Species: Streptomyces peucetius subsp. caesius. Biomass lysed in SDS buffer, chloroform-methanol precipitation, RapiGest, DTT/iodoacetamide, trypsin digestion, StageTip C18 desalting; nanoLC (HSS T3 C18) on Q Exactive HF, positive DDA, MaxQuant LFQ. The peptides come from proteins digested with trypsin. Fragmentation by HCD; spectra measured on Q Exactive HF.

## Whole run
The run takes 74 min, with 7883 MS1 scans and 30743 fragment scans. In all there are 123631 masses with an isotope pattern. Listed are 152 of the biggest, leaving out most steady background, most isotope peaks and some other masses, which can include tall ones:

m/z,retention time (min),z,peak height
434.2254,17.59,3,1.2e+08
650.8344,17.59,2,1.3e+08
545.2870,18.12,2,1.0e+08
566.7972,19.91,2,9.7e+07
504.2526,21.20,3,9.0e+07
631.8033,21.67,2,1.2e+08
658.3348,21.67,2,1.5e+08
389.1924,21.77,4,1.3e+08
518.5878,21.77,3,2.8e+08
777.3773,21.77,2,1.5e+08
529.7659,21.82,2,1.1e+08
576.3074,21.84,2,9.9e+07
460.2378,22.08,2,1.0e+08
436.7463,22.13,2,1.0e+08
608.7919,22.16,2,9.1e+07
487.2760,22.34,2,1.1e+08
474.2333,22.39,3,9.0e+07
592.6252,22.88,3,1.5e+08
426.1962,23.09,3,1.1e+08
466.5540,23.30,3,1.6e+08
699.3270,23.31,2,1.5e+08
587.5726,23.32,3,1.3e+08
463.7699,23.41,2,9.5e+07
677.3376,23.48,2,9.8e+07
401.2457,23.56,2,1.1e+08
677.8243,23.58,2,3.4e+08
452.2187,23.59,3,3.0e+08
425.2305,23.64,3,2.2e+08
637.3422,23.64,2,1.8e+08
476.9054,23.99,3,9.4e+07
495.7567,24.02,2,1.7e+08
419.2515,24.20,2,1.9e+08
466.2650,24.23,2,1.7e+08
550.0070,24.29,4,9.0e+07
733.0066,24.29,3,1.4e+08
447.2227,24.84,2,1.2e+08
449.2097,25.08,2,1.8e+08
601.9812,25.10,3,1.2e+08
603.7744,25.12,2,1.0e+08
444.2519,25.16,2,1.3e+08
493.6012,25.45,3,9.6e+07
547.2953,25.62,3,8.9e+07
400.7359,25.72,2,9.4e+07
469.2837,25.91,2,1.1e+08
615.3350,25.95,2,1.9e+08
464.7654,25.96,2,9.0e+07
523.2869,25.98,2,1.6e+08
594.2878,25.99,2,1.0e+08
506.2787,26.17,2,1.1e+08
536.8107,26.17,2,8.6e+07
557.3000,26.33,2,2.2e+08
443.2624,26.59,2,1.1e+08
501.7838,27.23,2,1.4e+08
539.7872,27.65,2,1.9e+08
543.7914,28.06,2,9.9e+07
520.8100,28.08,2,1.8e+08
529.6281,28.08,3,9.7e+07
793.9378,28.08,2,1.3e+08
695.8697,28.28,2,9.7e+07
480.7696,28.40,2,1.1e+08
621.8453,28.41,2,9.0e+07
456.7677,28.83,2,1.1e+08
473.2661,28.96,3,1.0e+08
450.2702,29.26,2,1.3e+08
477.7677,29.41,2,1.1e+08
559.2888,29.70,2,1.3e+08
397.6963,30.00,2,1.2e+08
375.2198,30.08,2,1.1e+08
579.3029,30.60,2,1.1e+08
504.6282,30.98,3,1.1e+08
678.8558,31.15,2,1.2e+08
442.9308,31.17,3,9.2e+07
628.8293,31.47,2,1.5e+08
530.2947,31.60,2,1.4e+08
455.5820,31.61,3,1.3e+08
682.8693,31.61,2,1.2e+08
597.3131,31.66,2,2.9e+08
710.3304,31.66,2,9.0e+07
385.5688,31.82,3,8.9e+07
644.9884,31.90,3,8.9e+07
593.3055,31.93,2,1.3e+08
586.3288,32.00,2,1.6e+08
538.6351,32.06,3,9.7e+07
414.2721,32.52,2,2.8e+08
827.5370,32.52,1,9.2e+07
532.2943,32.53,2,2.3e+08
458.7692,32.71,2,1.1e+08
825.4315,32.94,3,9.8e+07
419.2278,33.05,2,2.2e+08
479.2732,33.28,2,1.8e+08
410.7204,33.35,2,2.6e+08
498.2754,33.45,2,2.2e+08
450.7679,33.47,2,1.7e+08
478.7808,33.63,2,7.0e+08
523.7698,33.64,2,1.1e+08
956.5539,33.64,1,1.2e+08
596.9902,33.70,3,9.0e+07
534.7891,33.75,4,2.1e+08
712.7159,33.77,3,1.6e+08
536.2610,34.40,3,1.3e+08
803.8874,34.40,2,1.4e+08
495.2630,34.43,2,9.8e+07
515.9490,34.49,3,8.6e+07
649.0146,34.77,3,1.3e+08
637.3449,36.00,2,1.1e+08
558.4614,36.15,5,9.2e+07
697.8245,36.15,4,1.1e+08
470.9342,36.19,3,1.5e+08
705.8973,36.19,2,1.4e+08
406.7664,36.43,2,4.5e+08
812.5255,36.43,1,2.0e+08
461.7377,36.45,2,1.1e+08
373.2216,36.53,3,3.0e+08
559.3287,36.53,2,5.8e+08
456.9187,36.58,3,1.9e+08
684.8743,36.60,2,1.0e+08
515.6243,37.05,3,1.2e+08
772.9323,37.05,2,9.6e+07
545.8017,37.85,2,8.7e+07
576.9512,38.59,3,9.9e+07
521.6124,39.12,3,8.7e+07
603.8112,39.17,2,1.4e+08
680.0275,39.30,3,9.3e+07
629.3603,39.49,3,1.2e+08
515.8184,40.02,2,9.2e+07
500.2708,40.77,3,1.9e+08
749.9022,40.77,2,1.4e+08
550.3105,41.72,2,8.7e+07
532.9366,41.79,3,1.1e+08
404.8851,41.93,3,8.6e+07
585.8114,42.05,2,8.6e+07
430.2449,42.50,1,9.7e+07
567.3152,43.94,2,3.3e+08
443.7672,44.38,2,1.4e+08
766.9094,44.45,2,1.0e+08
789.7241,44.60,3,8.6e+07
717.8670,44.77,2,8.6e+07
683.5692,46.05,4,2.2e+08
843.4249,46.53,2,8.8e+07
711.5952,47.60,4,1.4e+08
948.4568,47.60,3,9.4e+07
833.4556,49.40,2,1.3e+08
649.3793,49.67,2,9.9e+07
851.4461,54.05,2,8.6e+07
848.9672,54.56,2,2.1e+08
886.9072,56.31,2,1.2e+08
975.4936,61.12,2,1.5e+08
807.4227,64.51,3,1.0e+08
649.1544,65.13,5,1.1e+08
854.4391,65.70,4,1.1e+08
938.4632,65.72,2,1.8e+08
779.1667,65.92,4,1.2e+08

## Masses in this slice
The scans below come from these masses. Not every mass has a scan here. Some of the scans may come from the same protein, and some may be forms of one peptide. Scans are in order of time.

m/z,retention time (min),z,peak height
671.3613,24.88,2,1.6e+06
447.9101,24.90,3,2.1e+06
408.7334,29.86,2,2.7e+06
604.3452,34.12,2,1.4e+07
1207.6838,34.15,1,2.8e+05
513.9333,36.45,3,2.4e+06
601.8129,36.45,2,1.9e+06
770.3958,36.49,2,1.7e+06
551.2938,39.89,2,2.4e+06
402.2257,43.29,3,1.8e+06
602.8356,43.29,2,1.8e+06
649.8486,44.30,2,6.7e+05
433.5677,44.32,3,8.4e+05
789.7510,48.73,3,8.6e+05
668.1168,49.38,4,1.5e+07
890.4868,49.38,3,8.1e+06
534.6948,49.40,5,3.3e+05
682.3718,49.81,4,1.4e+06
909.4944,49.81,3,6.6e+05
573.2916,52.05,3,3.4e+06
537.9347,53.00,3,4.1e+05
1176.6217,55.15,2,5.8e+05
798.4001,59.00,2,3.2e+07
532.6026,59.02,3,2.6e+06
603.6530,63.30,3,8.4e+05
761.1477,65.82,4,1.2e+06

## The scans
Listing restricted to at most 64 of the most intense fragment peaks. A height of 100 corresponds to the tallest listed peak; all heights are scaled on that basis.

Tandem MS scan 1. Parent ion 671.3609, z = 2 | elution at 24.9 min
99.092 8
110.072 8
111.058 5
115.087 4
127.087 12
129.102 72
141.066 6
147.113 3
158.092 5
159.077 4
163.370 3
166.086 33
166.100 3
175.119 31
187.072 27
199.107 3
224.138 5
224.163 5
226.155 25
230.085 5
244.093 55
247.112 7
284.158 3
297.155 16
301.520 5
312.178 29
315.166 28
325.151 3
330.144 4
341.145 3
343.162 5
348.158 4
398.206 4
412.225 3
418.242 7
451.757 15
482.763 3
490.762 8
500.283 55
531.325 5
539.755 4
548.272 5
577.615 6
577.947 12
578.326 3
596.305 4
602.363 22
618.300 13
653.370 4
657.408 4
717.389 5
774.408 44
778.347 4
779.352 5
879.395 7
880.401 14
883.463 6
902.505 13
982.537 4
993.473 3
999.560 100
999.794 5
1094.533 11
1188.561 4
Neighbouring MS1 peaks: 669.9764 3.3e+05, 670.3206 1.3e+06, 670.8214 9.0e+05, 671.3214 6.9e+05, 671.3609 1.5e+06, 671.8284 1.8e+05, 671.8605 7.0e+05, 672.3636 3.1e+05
First choice: GEGVPKGDALATAR, probability 0.99
Ions assigned: 175.119 -> y1, 418.242 -> y4, 531.325 -> y5, 602.363 -> y6, 717.389 -> y7, 774.408 -> y8, 902.505 -> y9, 451.757 -> y9²⁺, 999.560 -> y10, 500.283 -> y10²⁺, 578.326 -> y12²⁺, 187.072 -> b2, 244.093 -> b3, 343.162 -> b4, 158.092 -> y1-NH3, 982.537 -> y10-NH3, 325.151 -> b4-H2O, 159.077 -> a2, 315.166 -> a4, 226.155 -> int. PK, 398.206 -> int. PKGD

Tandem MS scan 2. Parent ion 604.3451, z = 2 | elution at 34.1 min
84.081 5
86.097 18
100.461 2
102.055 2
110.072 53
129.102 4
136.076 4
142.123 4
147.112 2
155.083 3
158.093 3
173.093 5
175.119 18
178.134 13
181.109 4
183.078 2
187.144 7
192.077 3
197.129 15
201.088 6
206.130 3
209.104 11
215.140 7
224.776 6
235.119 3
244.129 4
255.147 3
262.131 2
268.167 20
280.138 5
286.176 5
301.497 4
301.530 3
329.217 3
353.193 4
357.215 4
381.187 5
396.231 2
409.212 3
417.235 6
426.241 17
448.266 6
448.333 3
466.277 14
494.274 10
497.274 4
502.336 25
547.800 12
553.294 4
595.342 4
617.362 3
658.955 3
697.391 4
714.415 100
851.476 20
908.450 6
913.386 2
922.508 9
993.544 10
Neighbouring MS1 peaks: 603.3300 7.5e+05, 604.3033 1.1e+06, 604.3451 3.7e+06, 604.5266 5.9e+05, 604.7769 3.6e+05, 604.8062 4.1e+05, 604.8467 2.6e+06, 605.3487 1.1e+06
First choice: LTAAHPDLTLR, probability 0.99
Ions assigned: 175.119 -> y1, 502.336 -> y4, 617.362 -> y5, 714.415 -> y6, 851.476 -> y7, 426.241 -> y7²⁺, 922.508 -> y8, 993.544 -> y9, 497.274 -> y9²⁺, 547.800 -> y10²⁺, 215.140 -> b2, 286.176 -> b3, 357.215 -> b4, 494.274 -> b5, 158.093 -> y1-NH3, 697.391 -> y6-NH3, 417.235 -> y7-H2O²⁺, 197.129 -> b2-H2O, 268.167 -> b3-H2O, 187.144 -> a2, 329.217 -> a4, 466.277 -> a5, 595.342 -> prec-H2O²⁺, 155.083 -> int. TA-H2O, 173.093 -> int. TA, 181.109 -> int. AH-CO, 209.104 -> int. AH, 235.119 -> int. HP, 244.129 -> int. TAA, 381.187 -> int. TAAH, 86.097 -> imm(L/I), 110.072 -> imm(H)

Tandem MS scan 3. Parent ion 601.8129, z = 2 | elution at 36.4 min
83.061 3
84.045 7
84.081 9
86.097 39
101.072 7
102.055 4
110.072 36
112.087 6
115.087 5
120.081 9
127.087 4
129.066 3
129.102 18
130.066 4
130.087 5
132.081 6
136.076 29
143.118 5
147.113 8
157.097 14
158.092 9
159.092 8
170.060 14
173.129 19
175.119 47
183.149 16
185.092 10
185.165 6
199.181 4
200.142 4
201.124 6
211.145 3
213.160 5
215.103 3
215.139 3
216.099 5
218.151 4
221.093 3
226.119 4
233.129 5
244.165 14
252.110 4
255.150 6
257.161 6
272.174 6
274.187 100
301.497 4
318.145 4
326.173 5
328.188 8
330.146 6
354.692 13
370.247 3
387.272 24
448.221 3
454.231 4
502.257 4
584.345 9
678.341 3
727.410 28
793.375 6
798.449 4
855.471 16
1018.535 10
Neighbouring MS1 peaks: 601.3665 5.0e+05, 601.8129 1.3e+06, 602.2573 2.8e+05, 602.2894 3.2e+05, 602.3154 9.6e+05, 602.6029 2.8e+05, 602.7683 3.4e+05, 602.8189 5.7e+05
First choice: SPYGAPQLDVR, probability 0.98
Ions assigned: 175.119 -> y1, 274.187 -> y2, 727.410 -> y6, 798.449 -> y7, 855.471 -> y8, 1018.535 -> y9, 185.092 -> b2, 158.092 -> y1-NH3, 257.161 -> y2-NH3, 330.146 -> b3-H2O, 157.097 -> a2, 129.066 -> int. GA, 215.103 -> int. DV, 221.093 -> int. YG, 226.119 -> int. PQ, 318.145 -> int. PYG, 328.188 -> int. LDV, 454.231 -> int. PQLD, 84.045 -> imm(Q-NH3), 86.097 -> imm(L/I), 101.072 -> imm(Q), 112.087 -> imm(R-NH3), 136.076 -> imm(Y)

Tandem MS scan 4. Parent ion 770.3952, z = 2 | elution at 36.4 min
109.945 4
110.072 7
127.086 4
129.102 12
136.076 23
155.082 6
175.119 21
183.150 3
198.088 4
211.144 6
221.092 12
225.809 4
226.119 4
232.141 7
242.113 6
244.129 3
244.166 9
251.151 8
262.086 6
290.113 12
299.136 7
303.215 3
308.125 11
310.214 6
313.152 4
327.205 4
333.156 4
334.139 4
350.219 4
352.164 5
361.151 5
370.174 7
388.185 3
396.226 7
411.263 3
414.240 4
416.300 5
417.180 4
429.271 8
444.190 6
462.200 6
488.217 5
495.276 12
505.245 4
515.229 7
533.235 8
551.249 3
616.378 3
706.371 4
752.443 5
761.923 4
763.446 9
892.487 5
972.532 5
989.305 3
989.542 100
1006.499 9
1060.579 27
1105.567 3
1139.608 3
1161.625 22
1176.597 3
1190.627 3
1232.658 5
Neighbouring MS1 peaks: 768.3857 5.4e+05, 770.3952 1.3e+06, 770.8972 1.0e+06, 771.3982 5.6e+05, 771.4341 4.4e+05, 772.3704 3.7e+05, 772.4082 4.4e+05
First choice: YGSATAPEFAELKR, probability 0.99
Ions assigned: 175.119 -> y1, 303.215 -> y2, 416.300 -> y3, 616.378 -> y5, 763.446 -> y6, 892.487 -> y7, 989.542 -> y8, 495.276 -> y8²⁺, 1060.579 -> y9, 1161.625 -> y10, 1232.658 -> y11, 221.092 -> b2, 308.125 -> b3, 551.249 -> b6, 290.113 -> b3-H2O, 361.151 -> b4-H2O, 462.200 -> b5-H2O, 533.235 -> b6-H2O, 226.119 -> int. ATA-H2O, 244.129 -> int. ATA, 136.076 -> imm(Y)

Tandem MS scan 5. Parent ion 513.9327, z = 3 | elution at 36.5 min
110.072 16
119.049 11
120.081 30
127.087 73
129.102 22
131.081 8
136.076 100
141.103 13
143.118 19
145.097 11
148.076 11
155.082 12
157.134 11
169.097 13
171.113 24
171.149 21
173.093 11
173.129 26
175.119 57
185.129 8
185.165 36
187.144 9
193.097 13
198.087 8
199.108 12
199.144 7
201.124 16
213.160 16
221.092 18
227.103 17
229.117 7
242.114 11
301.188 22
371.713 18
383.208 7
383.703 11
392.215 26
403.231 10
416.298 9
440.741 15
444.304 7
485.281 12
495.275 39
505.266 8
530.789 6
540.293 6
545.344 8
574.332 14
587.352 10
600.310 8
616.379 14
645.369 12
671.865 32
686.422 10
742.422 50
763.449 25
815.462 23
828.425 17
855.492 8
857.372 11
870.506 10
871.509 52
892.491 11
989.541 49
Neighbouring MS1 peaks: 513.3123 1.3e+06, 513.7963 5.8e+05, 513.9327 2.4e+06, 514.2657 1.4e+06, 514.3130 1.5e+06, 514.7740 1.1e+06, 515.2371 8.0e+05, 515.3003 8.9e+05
The same neutral mass as scan 4, in a different charge state and at about the same time. Shared peaks include that scan's b2, y1, y3, y5, y6, y7, y8 and y8²⁺.
First choice: YGSATAPEFAELKR, probability 0.99
Ions assigned: 175.119 -> y1, 416.298 -> y3, 545.344 -> y4, 616.379 -> y5, 763.449 -> y6, 892.491 -> y7, 989.541 -> y8, 495.275 -> y8²⁺, 530.789 -> y9²⁺, 221.092 -> b2, 193.097 -> a2, 120.081 -> imm(F), 136.076 -> imm(Y)

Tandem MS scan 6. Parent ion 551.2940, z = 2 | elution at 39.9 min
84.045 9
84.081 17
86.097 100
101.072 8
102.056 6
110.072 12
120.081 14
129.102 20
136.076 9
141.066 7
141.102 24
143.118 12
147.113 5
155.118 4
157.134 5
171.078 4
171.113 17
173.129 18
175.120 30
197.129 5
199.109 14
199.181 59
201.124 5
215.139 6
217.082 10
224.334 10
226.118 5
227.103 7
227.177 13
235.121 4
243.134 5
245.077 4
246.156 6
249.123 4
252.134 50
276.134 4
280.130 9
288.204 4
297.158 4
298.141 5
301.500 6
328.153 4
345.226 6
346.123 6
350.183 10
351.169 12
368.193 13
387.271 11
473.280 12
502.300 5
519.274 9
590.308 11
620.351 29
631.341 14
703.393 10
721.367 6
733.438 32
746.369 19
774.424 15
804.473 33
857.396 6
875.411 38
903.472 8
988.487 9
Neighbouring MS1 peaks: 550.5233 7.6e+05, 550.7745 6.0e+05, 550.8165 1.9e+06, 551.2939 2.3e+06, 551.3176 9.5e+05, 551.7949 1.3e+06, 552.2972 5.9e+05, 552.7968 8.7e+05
First choice: LLEDEDVLR, probability 0.99
Ions assigned: 175.120 -> y1, 288.204 -> y2, 387.271 -> y3, 502.300 -> y4, 631.341 -> y5, 746.369 -> y6, 875.411 -> y7, 988.487 -> y8, 227.177 -> b2, 857.396 -> y7-H2O, 199.181 -> a2, 84.045 -> imm(E-H2O), 86.097 -> imm(L/I), 102.056 -> imm(E)

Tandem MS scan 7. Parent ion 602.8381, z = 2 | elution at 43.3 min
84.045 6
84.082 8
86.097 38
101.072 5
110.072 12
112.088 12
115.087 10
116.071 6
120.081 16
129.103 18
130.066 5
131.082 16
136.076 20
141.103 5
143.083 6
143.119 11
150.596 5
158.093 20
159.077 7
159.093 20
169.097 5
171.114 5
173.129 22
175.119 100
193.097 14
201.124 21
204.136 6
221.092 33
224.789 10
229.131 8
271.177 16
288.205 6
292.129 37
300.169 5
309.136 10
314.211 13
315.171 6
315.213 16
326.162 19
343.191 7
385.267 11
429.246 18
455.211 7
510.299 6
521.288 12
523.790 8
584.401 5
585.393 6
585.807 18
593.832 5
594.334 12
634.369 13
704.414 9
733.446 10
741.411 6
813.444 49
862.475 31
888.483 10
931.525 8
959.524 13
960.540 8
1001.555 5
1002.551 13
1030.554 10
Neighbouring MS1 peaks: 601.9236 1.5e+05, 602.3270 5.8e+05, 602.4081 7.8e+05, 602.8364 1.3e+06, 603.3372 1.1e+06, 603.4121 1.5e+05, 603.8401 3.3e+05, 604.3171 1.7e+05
First choice: WREVLGFAAR, probability 0.90
Ions assigned: 175.119 -> y1, 521.288 -> y5, 634.369 -> y6, 733.446 -> y7, 862.475 -> y8, 343.191 -> b2, 741.411 -> b6, 888.483 -> b7, 959.524 -> b8, 1030.554 -> b9, 158.093 -> y1-NH3, 229.131 -> y2-NH3, 300.169 -> y3-NH3, 1001.555 -> y9-NH3, 326.162 -> b2-NH3, 455.211 -> b3-NH3, 931.525 -> a8, 593.832 -> prec-H2O²⁺, 594.334 -> prec-NH3²⁺, 84.045 -> imm(E-H2O), 86.097 -> imm(L/I), 112.088 -> imm(R-NH3), 120.081 -> imm(F), 159.093 -> imm(W)

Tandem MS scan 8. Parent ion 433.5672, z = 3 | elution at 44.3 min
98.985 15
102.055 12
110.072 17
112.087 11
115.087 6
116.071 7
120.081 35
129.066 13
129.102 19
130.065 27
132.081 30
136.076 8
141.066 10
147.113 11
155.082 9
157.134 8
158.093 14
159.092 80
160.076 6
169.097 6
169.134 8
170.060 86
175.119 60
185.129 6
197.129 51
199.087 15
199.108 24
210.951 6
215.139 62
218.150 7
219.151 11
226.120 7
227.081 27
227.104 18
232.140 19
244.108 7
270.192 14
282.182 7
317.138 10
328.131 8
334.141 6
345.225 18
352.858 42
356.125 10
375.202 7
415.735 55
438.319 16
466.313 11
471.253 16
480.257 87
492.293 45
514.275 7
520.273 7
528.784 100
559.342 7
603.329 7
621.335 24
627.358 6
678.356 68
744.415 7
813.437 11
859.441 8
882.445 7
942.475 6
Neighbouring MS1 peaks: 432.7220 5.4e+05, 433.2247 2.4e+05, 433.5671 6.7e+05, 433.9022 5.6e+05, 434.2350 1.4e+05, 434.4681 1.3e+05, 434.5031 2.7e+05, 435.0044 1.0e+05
First choice: ELPEWLRAER, probability 0.99
Ions assigned: 175.119 -> y1, 375.202 -> y3, 415.735 -> y6²⁺, 480.257 -> y7²⁺, 528.784 -> y8²⁺, 352.858 -> y8³⁺, 158.093 -> y1-NH3, 514.275 -> y4-NH3, 627.358 -> y5-NH3, 813.437 -> y6-NH3, 942.475 -> y7-NH3, 471.253 -> y7-H2O²⁺, 520.273 -> y8-NH3²⁺, 102.055 -> a1, 215.139 -> a2, 112.087 -> imm(R-NH3), 159.092 -> imm(W)

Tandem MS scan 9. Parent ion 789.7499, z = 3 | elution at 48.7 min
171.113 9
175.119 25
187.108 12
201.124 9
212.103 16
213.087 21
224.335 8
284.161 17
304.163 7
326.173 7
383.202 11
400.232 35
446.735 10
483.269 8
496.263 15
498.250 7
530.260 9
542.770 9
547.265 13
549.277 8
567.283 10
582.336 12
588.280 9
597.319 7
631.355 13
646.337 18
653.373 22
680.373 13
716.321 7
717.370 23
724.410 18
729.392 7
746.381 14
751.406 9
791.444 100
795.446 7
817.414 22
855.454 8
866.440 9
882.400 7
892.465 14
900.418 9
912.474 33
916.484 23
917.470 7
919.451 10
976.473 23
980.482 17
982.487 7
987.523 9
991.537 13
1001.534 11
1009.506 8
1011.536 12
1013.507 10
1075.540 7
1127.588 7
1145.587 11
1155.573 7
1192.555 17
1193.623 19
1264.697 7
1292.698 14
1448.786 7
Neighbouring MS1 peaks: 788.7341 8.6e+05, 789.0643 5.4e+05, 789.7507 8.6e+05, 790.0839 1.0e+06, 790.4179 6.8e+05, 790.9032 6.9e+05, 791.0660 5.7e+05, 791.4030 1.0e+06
First choice: STLPNAGRPDIAVVGMAAVM[Oxidation]PGAR, probability 0.90
Ions assigned: 175.119 -> y1, 400.232 -> y4, 547.265 -> y5, 646.337 -> y6, 717.370 -> y7, 919.451 -> y9, 976.473 -> y10, 1075.540 -> y11, 892.465 -> y18²⁺, 1009.506 -> b10, 1193.623 -> b12, 597.319 -> b12²⁺, 1292.698 -> b13, 1448.786 -> b15, 383.202 -> y4-NH3, 483.269 -> y5-CH4SO, 582.336 -> y6-CH4SO, 653.373 -> y7-CH4SO, 724.410 -> y8-CH4SO, 912.474 -> y10-CH4SO, 1011.536 -> y11-CH4SO, 855.454 -> y17-NH3²⁺, 284.161 -> b3-H2O, 567.283 -> b6-NH3, 1264.697 -> a13, 326.173 -> int. PDI, 496.263 -> int. PNAGR

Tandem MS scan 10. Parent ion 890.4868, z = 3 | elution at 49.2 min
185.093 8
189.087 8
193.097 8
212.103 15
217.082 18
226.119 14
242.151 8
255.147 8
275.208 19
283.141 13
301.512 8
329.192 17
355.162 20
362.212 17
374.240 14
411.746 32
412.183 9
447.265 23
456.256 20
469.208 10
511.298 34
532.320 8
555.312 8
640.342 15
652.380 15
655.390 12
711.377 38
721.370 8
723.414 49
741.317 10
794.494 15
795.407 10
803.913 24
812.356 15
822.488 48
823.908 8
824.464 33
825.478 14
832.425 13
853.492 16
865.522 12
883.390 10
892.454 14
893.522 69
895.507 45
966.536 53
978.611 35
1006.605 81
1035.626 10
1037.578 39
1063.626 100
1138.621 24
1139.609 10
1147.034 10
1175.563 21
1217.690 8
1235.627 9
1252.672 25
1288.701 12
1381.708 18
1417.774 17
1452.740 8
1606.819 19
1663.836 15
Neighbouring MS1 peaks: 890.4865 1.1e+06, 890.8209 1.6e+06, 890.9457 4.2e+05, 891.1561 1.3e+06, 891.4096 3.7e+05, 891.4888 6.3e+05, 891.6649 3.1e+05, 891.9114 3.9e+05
First choice: RIGEPVAVALGPGAENTAAALAEHGAVK, probability 0.99
Ions assigned: 374.240 -> y4, 511.298 -> y5, 640.342 -> y6, 711.377 -> y7, 824.464 -> y8, 895.507 -> y9, 966.536 -> y10, 1037.578 -> y11, 1138.621 -> y12, 1252.672 -> y13, 1381.708 -> y14, 1452.740 -> y15, 1606.819 -> y17, 803.913 -> y17²⁺, 1663.836 -> y18, 832.425 -> y18²⁺, 456.256 -> b4, 652.380 -> b6, 723.414 -> b7, 362.212 -> b7²⁺, 822.488 -> b8, 411.746 -> b8²⁺, 893.522 -> b9, 447.265 -> b9²⁺, 1006.605 -> b10, 1063.626 -> b11, 532.320 -> b11²⁺, 1217.690 -> b13, 1417.774 -> b15, 1235.627 -> y13-NH3, 795.407 -> y17-NH3²⁺, 823.908 -> y18-NH3²⁺, 1139.609 -> b24-H2O²⁺, 794.494 -> a8, 865.522 -> a9, 978.611 -> a10, 1035.626 -> a11, 212.103 -> int. GPG, 226.119 -> int. PGA, 242.151 -> int. AVA, 283.141 -> int. GPGA, 355.162 -> int. PGAE
Likely also present: STHAGSEAAAASVEPGVDYFC[Carbamidomethyl]TGPC[Carbamidomethyl]WPTPTKPGR (4+), giving 189.087 -> b2, 329.192 -> y3, 655.390 -> y6, 741.317 -> b8, 812.356 -> b9, 853.492 -> y8, 883.390 -> b10

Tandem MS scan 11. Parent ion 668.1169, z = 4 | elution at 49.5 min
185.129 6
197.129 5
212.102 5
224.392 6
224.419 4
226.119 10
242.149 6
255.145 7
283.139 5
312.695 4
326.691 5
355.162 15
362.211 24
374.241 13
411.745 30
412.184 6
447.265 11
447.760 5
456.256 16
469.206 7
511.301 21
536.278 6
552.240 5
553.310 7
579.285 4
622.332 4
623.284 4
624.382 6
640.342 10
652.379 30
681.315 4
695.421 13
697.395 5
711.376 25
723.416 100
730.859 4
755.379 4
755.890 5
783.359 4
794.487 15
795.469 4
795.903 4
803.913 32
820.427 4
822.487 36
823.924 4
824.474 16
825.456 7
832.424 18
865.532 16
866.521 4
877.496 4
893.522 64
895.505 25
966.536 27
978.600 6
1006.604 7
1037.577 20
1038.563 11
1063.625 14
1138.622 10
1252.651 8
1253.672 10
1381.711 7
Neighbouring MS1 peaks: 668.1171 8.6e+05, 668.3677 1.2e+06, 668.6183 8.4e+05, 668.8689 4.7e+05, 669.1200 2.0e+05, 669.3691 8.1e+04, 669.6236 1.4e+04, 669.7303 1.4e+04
Same neutral mass as scan 10, in a different charge state and at about the same time. Shared peaks include scan 10's y7, y9, y10, y11, y12, y14, y17²⁺ and y18²⁺.
First choice: RIGEPVAVALGPGAENTAAALAEHGAVK, probability 0.99
Ions assigned: 374.241 -> y4, 511.301 -> y5, 640.342 -> y6, 711.376 -> y7, 895.505 -> y9, 966.536 -> y10, 1037.577 -> y11, 1138.622 -> y12, 1381.711 -> y14, 755.379 -> y16²⁺, 803.913 -> y17²⁺, 536.278 -> y17³⁺, 832.424 -> y18²⁺, 456.256 -> b4, 553.310 -> b5, 652.379 -> b6, 326.691 -> b6²⁺, 723.416 -> b7, 362.211 -> b7²⁺, 822.487 -> b8, 411.745 -> b8²⁺, 893.522 -> b9, 447.265 -> b9²⁺, 1006.604 -> b10, 1063.625 -> b11, 622.332 -> y6-H2O, 877.496 -> y9-H2O, 624.382 -> a6, 695.421 -> a7, 794.487 -> a8, 865.532 -> a9, 185.129 -> int. AL, 197.129 -> int. PV, 212.102 -> int. GPG, 226.119 -> int. PGA, 242.149 -> int. AVA, 283.139 -> int. GPGA, 355.162 -> int. PGAE, 469.206 -> int. PGAEN

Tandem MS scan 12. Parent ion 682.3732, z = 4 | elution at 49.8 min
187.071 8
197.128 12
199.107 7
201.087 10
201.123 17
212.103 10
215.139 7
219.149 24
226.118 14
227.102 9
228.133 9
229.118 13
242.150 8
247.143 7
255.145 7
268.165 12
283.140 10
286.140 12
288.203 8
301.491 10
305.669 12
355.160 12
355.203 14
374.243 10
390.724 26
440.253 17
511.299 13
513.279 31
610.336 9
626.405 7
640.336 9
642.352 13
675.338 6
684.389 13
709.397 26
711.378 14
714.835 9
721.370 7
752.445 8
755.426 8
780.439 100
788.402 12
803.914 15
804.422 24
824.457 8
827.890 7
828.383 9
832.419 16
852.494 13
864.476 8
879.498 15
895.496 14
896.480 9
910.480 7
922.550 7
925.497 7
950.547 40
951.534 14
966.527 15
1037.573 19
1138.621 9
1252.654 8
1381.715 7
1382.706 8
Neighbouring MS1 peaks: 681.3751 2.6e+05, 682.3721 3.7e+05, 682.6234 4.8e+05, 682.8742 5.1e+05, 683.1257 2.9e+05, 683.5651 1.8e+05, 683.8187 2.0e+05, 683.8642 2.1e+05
Against scan 10, this peptide measures about 57.03 Da heavier. Shared peaks include that scan's y9, y10, y11, y12, y13, y14, y17²⁺ and y18²⁺. Moved by the same mass, divided by the ion's charge: that scan's b4 to 513.279, b6 to 709.397, b7 to 780.439, b7²⁺ to 390.724, b8 to 879.498.
First choice: [Carbamidomethyl]-RIGEPVAVALGPGAENTAAALAEHGAVK, probability 0.70
Ions assigned: 374.243 -> y4, 511.299 -> y5, 640.336 -> y6, 711.378 -> y7, 824.457 -> y8, 895.496 -> y9, 966.527 -> y10, 1037.573 -> y11, 1138.621 -> y12, 1252.654 -> y13, 1381.715 -> y14, 803.914 -> y17²⁺, 832.419 -> y18²⁺, 513.279 -> b4, 610.336 -> b5, 305.669 -> b5²⁺, 709.397 -> b6, 355.203 -> b6²⁺, 780.439 -> b7, 390.724 -> b7²⁺, 879.498 -> b8, 440.253 -> b8²⁺, 950.547 -> b9, 752.445 -> a7, 922.550 -> a9, 187.071 -> int. GE, 197.128 -> int. PV, 199.107 -> int. EP-CO, 201.087 -> int. AE, 212.103 -> int. GPG, 226.118 -> int. PGA, 227.102 -> int. EP, 228.133 -> int. GAV, 242.150 -> int. AVA, 268.165 -> int. PVA, 283.140 -> int. GPGA, 355.160 -> int. PGAE, 804.422 -> y17²⁺ 13C

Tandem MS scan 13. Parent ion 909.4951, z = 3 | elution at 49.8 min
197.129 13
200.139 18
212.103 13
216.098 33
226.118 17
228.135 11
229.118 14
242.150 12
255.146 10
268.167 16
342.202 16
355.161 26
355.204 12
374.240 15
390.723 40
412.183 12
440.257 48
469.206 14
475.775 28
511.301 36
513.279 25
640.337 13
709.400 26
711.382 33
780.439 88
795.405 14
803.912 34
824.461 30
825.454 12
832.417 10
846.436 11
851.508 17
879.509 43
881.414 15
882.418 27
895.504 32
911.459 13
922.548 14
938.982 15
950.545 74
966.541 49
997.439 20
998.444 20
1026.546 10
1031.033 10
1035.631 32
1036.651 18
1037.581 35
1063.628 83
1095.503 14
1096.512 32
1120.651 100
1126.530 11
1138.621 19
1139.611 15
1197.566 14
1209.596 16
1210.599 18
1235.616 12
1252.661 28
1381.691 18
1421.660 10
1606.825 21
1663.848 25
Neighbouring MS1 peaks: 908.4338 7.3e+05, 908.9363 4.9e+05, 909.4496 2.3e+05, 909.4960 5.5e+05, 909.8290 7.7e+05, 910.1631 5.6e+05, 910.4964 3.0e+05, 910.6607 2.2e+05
Relative to scan 10, the neutral mass is about 57.02 Da heavier. Recurring here: that scan's y11, y12, y13, y14, y17, y17²⁺, y18 and y18²⁺. Shifted by that mass, divided by the ion's charge: scan 10's b4 to 513.279, b6 to 709.400, b7 to 780.439, b7²⁺ to 390.723, b8 to 879.509.
First choice: [Carbamidomethyl]-RIGEPVAVALGPGAENTAAALAEHGAVK, probability 0.70
Ions assigned: 374.240 -> y4, 511.301 -> y5, 640.337 -> y6, 711.382 -> y7, 824.461 -> y8, 895.504 -> y9, 966.541 -> y10, 1037.581 -> y11, 1138.621 -> y12, 1252.661 -> y13, 1381.691 -> y14, 1606.825 -> y17, 803.912 -> y17²⁺, 1663.848 -> y18, 832.417 -> y18²⁺, 513.279 -> b4, 709.400 -> b6, 355.204 -> b6²⁺, 780.439 -> b7, 390.723 -> b7²⁺, 879.509 -> b8, 440.257 -> b8²⁺, 950.545 -> b9, 475.775 -> b9²⁺, 1063.628 -> b10, 1120.651 -> b11, 795.405 -> y17-NH3²⁺, 851.508 -> a8, 922.548 -> a9, 1035.631 -> a10, 197.129 -> int. PV, 212.103 -> int. GPG, 216.098 -> int. NT, 226.118 -> int. PGA, 228.135 -> int. GAV, 242.150 -> int. AVA, 268.167 -> int. PVA, 355.161 -> int. PGAE, 469.206 -> int. PGAEN

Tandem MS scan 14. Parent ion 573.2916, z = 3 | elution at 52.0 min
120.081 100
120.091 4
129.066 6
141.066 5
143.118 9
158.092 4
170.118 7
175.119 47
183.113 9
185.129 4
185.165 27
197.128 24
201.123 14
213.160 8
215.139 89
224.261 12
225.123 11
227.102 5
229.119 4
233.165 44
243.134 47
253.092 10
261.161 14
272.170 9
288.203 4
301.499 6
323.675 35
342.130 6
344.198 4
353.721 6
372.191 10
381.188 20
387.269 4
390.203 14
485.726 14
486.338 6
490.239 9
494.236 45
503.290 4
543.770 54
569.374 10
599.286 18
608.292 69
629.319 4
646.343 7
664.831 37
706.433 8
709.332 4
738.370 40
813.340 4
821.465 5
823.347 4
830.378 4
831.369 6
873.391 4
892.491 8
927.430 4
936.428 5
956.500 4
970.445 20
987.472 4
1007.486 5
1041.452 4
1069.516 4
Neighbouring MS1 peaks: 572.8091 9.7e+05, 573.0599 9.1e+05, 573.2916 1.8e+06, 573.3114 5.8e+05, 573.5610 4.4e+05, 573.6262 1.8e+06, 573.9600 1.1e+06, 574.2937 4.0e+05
First choice: ELFIEVPEDRWER, probability 0.99
Ions assigned: 175.119 -> y1, 490.239 -> y3, 646.343 -> y4, 323.675 -> y4²⁺, 381.188 -> y5²⁺, 987.472 -> y7, 494.236 -> y7²⁺, 543.770 -> y8²⁺, 608.292 -> y9²⁺, 664.831 -> y10²⁺, 738.370 -> y11²⁺, 243.134 -> b2, 390.203 -> b3, 503.290 -> b4, 158.092 -> y1-NH3, 629.319 -> y4-NH3, 873.391 -> y6-NH3, 970.445 -> y7-NH3, 485.726 -> y7-NH3²⁺, 1069.516 -> y8-NH3, 599.286 -> y9-H2O²⁺, 225.123 -> b2-H2O, 372.191 -> b3-H2O, 215.139 -> a2, 197.128 -> int. VP, 201.123 -> int. EV-CO, 227.102 -> int. PE, 229.119 -> int. EV, 233.165 -> int. LF-CO, 261.161 -> int. LF, 342.130 -> int. PED, 120.081 -> imm(F)

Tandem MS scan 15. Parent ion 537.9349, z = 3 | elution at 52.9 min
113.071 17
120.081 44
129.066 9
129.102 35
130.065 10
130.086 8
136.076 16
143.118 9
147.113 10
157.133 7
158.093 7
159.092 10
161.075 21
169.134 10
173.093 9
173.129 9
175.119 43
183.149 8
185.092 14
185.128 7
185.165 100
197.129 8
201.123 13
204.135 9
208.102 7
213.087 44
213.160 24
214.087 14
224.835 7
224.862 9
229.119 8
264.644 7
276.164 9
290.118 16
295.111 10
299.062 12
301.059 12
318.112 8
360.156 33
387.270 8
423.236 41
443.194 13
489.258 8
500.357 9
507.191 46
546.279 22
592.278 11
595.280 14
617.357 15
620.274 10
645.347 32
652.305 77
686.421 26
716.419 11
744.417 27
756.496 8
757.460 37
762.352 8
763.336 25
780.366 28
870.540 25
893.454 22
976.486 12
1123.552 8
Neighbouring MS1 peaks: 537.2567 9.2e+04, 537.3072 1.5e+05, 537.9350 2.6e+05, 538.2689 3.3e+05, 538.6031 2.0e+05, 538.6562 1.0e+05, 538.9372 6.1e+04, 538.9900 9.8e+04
First choice: VIPDFM[Oxidation]LQGGDFTR, probability 0.99
Ions assigned: 175.119 -> y1, 276.164 -> y2, 423.236 -> y3, 595.280 -> y5, 652.305 -> y6, 780.366 -> y7, 893.454 -> y8, 213.160 -> b2, 158.093 -> y1-NH3, 762.352 -> y7-H2O, 763.336 -> y7-NH3, 976.486 -> y9-CH4SO, 1123.552 -> y10-CH4SO, 185.165 -> a2, 360.156 -> int. PDF, 507.191 -> int. PDFM[Oxidation], 620.274 -> int. PDFM[Oxidation]L, 120.081 -> imm(F)
Likely also present: RFGGQVVLAGEILVR (3+), giving 387.270 -> y3, 500.357 -> y4, 546.279 -> b5, 645.347 -> b6, 686.421 -> y6, 744.417 -> b7, 757.460 -> y7, 870.540 -> y8

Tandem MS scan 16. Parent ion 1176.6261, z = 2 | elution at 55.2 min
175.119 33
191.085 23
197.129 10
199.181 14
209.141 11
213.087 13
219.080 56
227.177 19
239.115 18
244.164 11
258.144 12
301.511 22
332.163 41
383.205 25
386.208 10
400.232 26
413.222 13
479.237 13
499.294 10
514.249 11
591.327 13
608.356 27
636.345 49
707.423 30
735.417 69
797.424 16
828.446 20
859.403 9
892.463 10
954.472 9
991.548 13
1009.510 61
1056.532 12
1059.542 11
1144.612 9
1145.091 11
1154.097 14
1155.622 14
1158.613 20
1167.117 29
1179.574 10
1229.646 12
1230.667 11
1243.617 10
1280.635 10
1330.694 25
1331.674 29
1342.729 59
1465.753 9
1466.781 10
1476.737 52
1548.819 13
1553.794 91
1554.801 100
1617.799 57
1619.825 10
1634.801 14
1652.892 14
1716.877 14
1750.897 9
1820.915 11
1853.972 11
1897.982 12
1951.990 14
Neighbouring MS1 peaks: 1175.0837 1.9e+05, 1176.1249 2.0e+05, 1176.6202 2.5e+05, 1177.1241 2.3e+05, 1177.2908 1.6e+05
First choice: STLPNAGRPDIAVVGMAAVMPGAR picked at isotope +1, probability 0.90
Ions assigned: 175.119 -> y1, 400.232 -> y4, 1059.542 -> y11, 1158.613 -> y12, 1229.646 -> y13, 1342.729 -> y14, 1554.801 -> y16, 797.424 -> b8, 1009.510 -> b10, 1951.990 -> b20, 383.205 -> y4-NH3, 514.249 -> y5-NH3, 1750.897 -> y18-NH3, 1167.117 -> prec-H2O²⁺

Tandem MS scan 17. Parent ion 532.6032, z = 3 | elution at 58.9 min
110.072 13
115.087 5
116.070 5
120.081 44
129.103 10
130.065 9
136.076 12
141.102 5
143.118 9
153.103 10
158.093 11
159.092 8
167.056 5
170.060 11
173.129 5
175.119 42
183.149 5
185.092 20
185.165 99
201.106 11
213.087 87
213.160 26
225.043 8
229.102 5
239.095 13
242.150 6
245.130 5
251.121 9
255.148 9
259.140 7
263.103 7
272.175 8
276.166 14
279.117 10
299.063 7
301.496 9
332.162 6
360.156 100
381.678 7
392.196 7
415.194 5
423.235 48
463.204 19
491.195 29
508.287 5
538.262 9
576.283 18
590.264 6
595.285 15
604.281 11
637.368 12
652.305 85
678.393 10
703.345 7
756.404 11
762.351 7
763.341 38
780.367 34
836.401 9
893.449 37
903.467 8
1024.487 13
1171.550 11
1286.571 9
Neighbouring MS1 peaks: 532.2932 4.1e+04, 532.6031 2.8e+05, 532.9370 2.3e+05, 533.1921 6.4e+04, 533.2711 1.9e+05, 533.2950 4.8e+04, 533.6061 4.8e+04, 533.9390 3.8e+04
Compared with scan 15, this peptide measures about 16.00 Da lighter. Shared peaks include scan 15's b2, y1, y2, y3, y5, y6, y7 and y8.
First choice: VIPDFMLQGGDFTR, probability 0.99
Ions assigned: 175.119 -> y1, 276.166 -> y2, 423.235 -> y3, 538.262 -> y4, 595.285 -> y5, 652.305 -> y6, 780.367 -> y7, 893.449 -> y8, 1024.487 -> y9, 1171.550 -> y10, 1286.571 -> y11, 213.160 -> b2, 703.345 -> b6, 158.093 -> y1-NH3, 259.140 -> y2-NH3, 762.351 -> y7-H2O, 763.341 -> y7-NH3, 381.678 -> y7-H2O²⁺, 185.165 -> a2, 185.092 -> int. PD-CO, 213.087 -> int. PD, 242.150 -> int. LQ, 245.130 -> int. ML, 251.121 -> int. FM-CO, 263.103 -> int. DF, 279.117 -> int. FM, 360.156 -> int. PDF, 491.195 -> int. PDFM, 604.281 -> int. PDFML, 120.081 -> imm(F)

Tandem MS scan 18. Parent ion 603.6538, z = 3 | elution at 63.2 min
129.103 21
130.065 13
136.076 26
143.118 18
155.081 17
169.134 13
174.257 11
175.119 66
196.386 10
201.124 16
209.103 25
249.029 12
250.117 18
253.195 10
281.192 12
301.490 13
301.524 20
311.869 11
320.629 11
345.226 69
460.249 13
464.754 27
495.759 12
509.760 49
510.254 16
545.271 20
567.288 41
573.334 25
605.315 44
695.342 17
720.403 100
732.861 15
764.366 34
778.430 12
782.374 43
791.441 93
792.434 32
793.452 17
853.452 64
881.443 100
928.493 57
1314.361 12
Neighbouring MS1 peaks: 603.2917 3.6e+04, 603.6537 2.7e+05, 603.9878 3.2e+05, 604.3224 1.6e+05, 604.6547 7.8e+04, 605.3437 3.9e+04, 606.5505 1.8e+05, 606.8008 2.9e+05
First choice: [Gln->pyro-Glu]-QRGIEQSVHAFLDAVR, probability 0.99
Ions assigned: 175.119 -> y1, 345.226 -> y3, 460.249 -> y4, 573.334 -> y5, 720.403 -> y6, 791.441 -> y7, 928.493 -> y8, 464.754 -> y8²⁺, 567.288 -> b5, 695.342 -> b6, 782.374 -> b7, 881.443 -> b8, 509.760 -> b9²⁺, 545.271 -> b10²⁺, 732.861 -> b13²⁺, 764.366 -> b7-H2O, 853.452 -> a8, 209.103 -> int. HA

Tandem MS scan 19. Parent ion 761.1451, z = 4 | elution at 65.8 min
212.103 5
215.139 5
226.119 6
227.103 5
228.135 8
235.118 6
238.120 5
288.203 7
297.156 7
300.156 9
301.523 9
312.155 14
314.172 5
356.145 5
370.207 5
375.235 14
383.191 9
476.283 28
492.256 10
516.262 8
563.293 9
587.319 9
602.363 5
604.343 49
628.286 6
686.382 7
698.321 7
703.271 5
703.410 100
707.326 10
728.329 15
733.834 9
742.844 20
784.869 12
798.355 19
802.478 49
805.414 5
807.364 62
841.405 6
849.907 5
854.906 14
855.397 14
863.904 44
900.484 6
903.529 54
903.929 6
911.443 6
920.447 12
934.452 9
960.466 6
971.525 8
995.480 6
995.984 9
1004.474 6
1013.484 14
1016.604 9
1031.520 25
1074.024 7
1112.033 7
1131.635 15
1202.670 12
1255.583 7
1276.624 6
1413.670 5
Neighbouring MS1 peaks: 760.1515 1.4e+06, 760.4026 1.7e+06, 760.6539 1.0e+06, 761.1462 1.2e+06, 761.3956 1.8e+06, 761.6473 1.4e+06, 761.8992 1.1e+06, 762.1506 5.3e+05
First choice: GTPHEEGRDYLGTAELIADLTVVQTSLR, probability 0.99
Ions assigned: 288.203 -> y2, 375.235 -> y3, 476.283 -> y4, 604.343 -> y5, 703.410 -> y6, 802.478 -> y7, 903.529 -> y8, 1016.604 -> y9, 1131.635 -> y10, 1202.670 -> y11, 1255.583 -> b11, 628.286 -> b11²⁺, 707.326 -> b13²⁺, 742.844 -> b14²⁺, 807.364 -> b15²⁺, 863.904 -> b16²⁺, 920.447 -> b17²⁺, 1013.484 -> b19²⁺, 587.319 -> y5-NH3, 686.382 -> y6-NH3, 238.120 -> b3-H2O, 698.321 -> b13-H2O²⁺, 733.834 -> b14-H2O²⁺, 798.355 -> b15-H2O²⁺, 854.906 -> b16-H2O²⁺, 855.397 -> b16-NH3²⁺, 911.443 -> b17-H2O²⁺, 1004.474 -> b19-H2O²⁺, 1112.033 -> b21-NH3²⁺, 228.135 -> a3, 215.139 -> int. LT, 235.118 -> int. PH, 300.156 -> int. IAD, 314.172 -> int. AEL

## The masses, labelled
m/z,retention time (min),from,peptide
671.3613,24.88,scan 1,GEGVPKGDALATAR
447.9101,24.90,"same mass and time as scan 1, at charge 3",GEGVPKGDALATAR
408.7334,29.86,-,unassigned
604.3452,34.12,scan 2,LTAAHPDLTLR
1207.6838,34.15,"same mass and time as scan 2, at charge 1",LTAAHPDLTLR
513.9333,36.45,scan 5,YGSATAPEFAELKR
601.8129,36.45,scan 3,SPYGAPQLDVR
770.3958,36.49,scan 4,YGSATAPEFAELKR
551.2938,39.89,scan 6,LLEDEDVLR
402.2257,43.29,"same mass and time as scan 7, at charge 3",WREVLGFAAR
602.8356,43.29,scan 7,WREVLGFAAR
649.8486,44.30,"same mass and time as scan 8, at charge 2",ELPEWLRAER
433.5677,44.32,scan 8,ELPEWLRAER
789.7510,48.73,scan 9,STLPNAGRPDIAVVGMAAVM[Oxidation]PGAR
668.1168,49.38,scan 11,RIGEPVAVALGPGAENTAAALAEHGAVK
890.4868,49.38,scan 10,RIGEPVAVALGPGAENTAAALAEHGAVK
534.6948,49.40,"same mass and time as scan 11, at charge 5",RIGEPVAVALGPGAENTAAALAEHGAVK
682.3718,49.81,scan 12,[Carbamidomethyl]-RIGEPVAVALGPGAENTAAALAEHGAVK (uncertain)
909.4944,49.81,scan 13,[Carbamidomethyl]-RIGEPVAVALGPGAENTAAALAEHGAVK (uncertain)
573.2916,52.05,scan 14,ELFIEVPEDRWER
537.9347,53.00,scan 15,VIPDFM[Oxidation]LQGGDFTR
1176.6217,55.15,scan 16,STLPNAGRPDIAVVGMAAVMPGAR picked at isotope +1
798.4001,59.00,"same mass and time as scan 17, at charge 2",VIPDFMLQGGDFTR
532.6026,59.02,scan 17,VIPDFMLQGGDFTR
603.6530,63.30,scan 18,[Gln->pyro-Glu]-QRGIEQSVHAFLDAVR
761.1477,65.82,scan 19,GTPHEEGRDYLGTAELIADLTVVQTSLR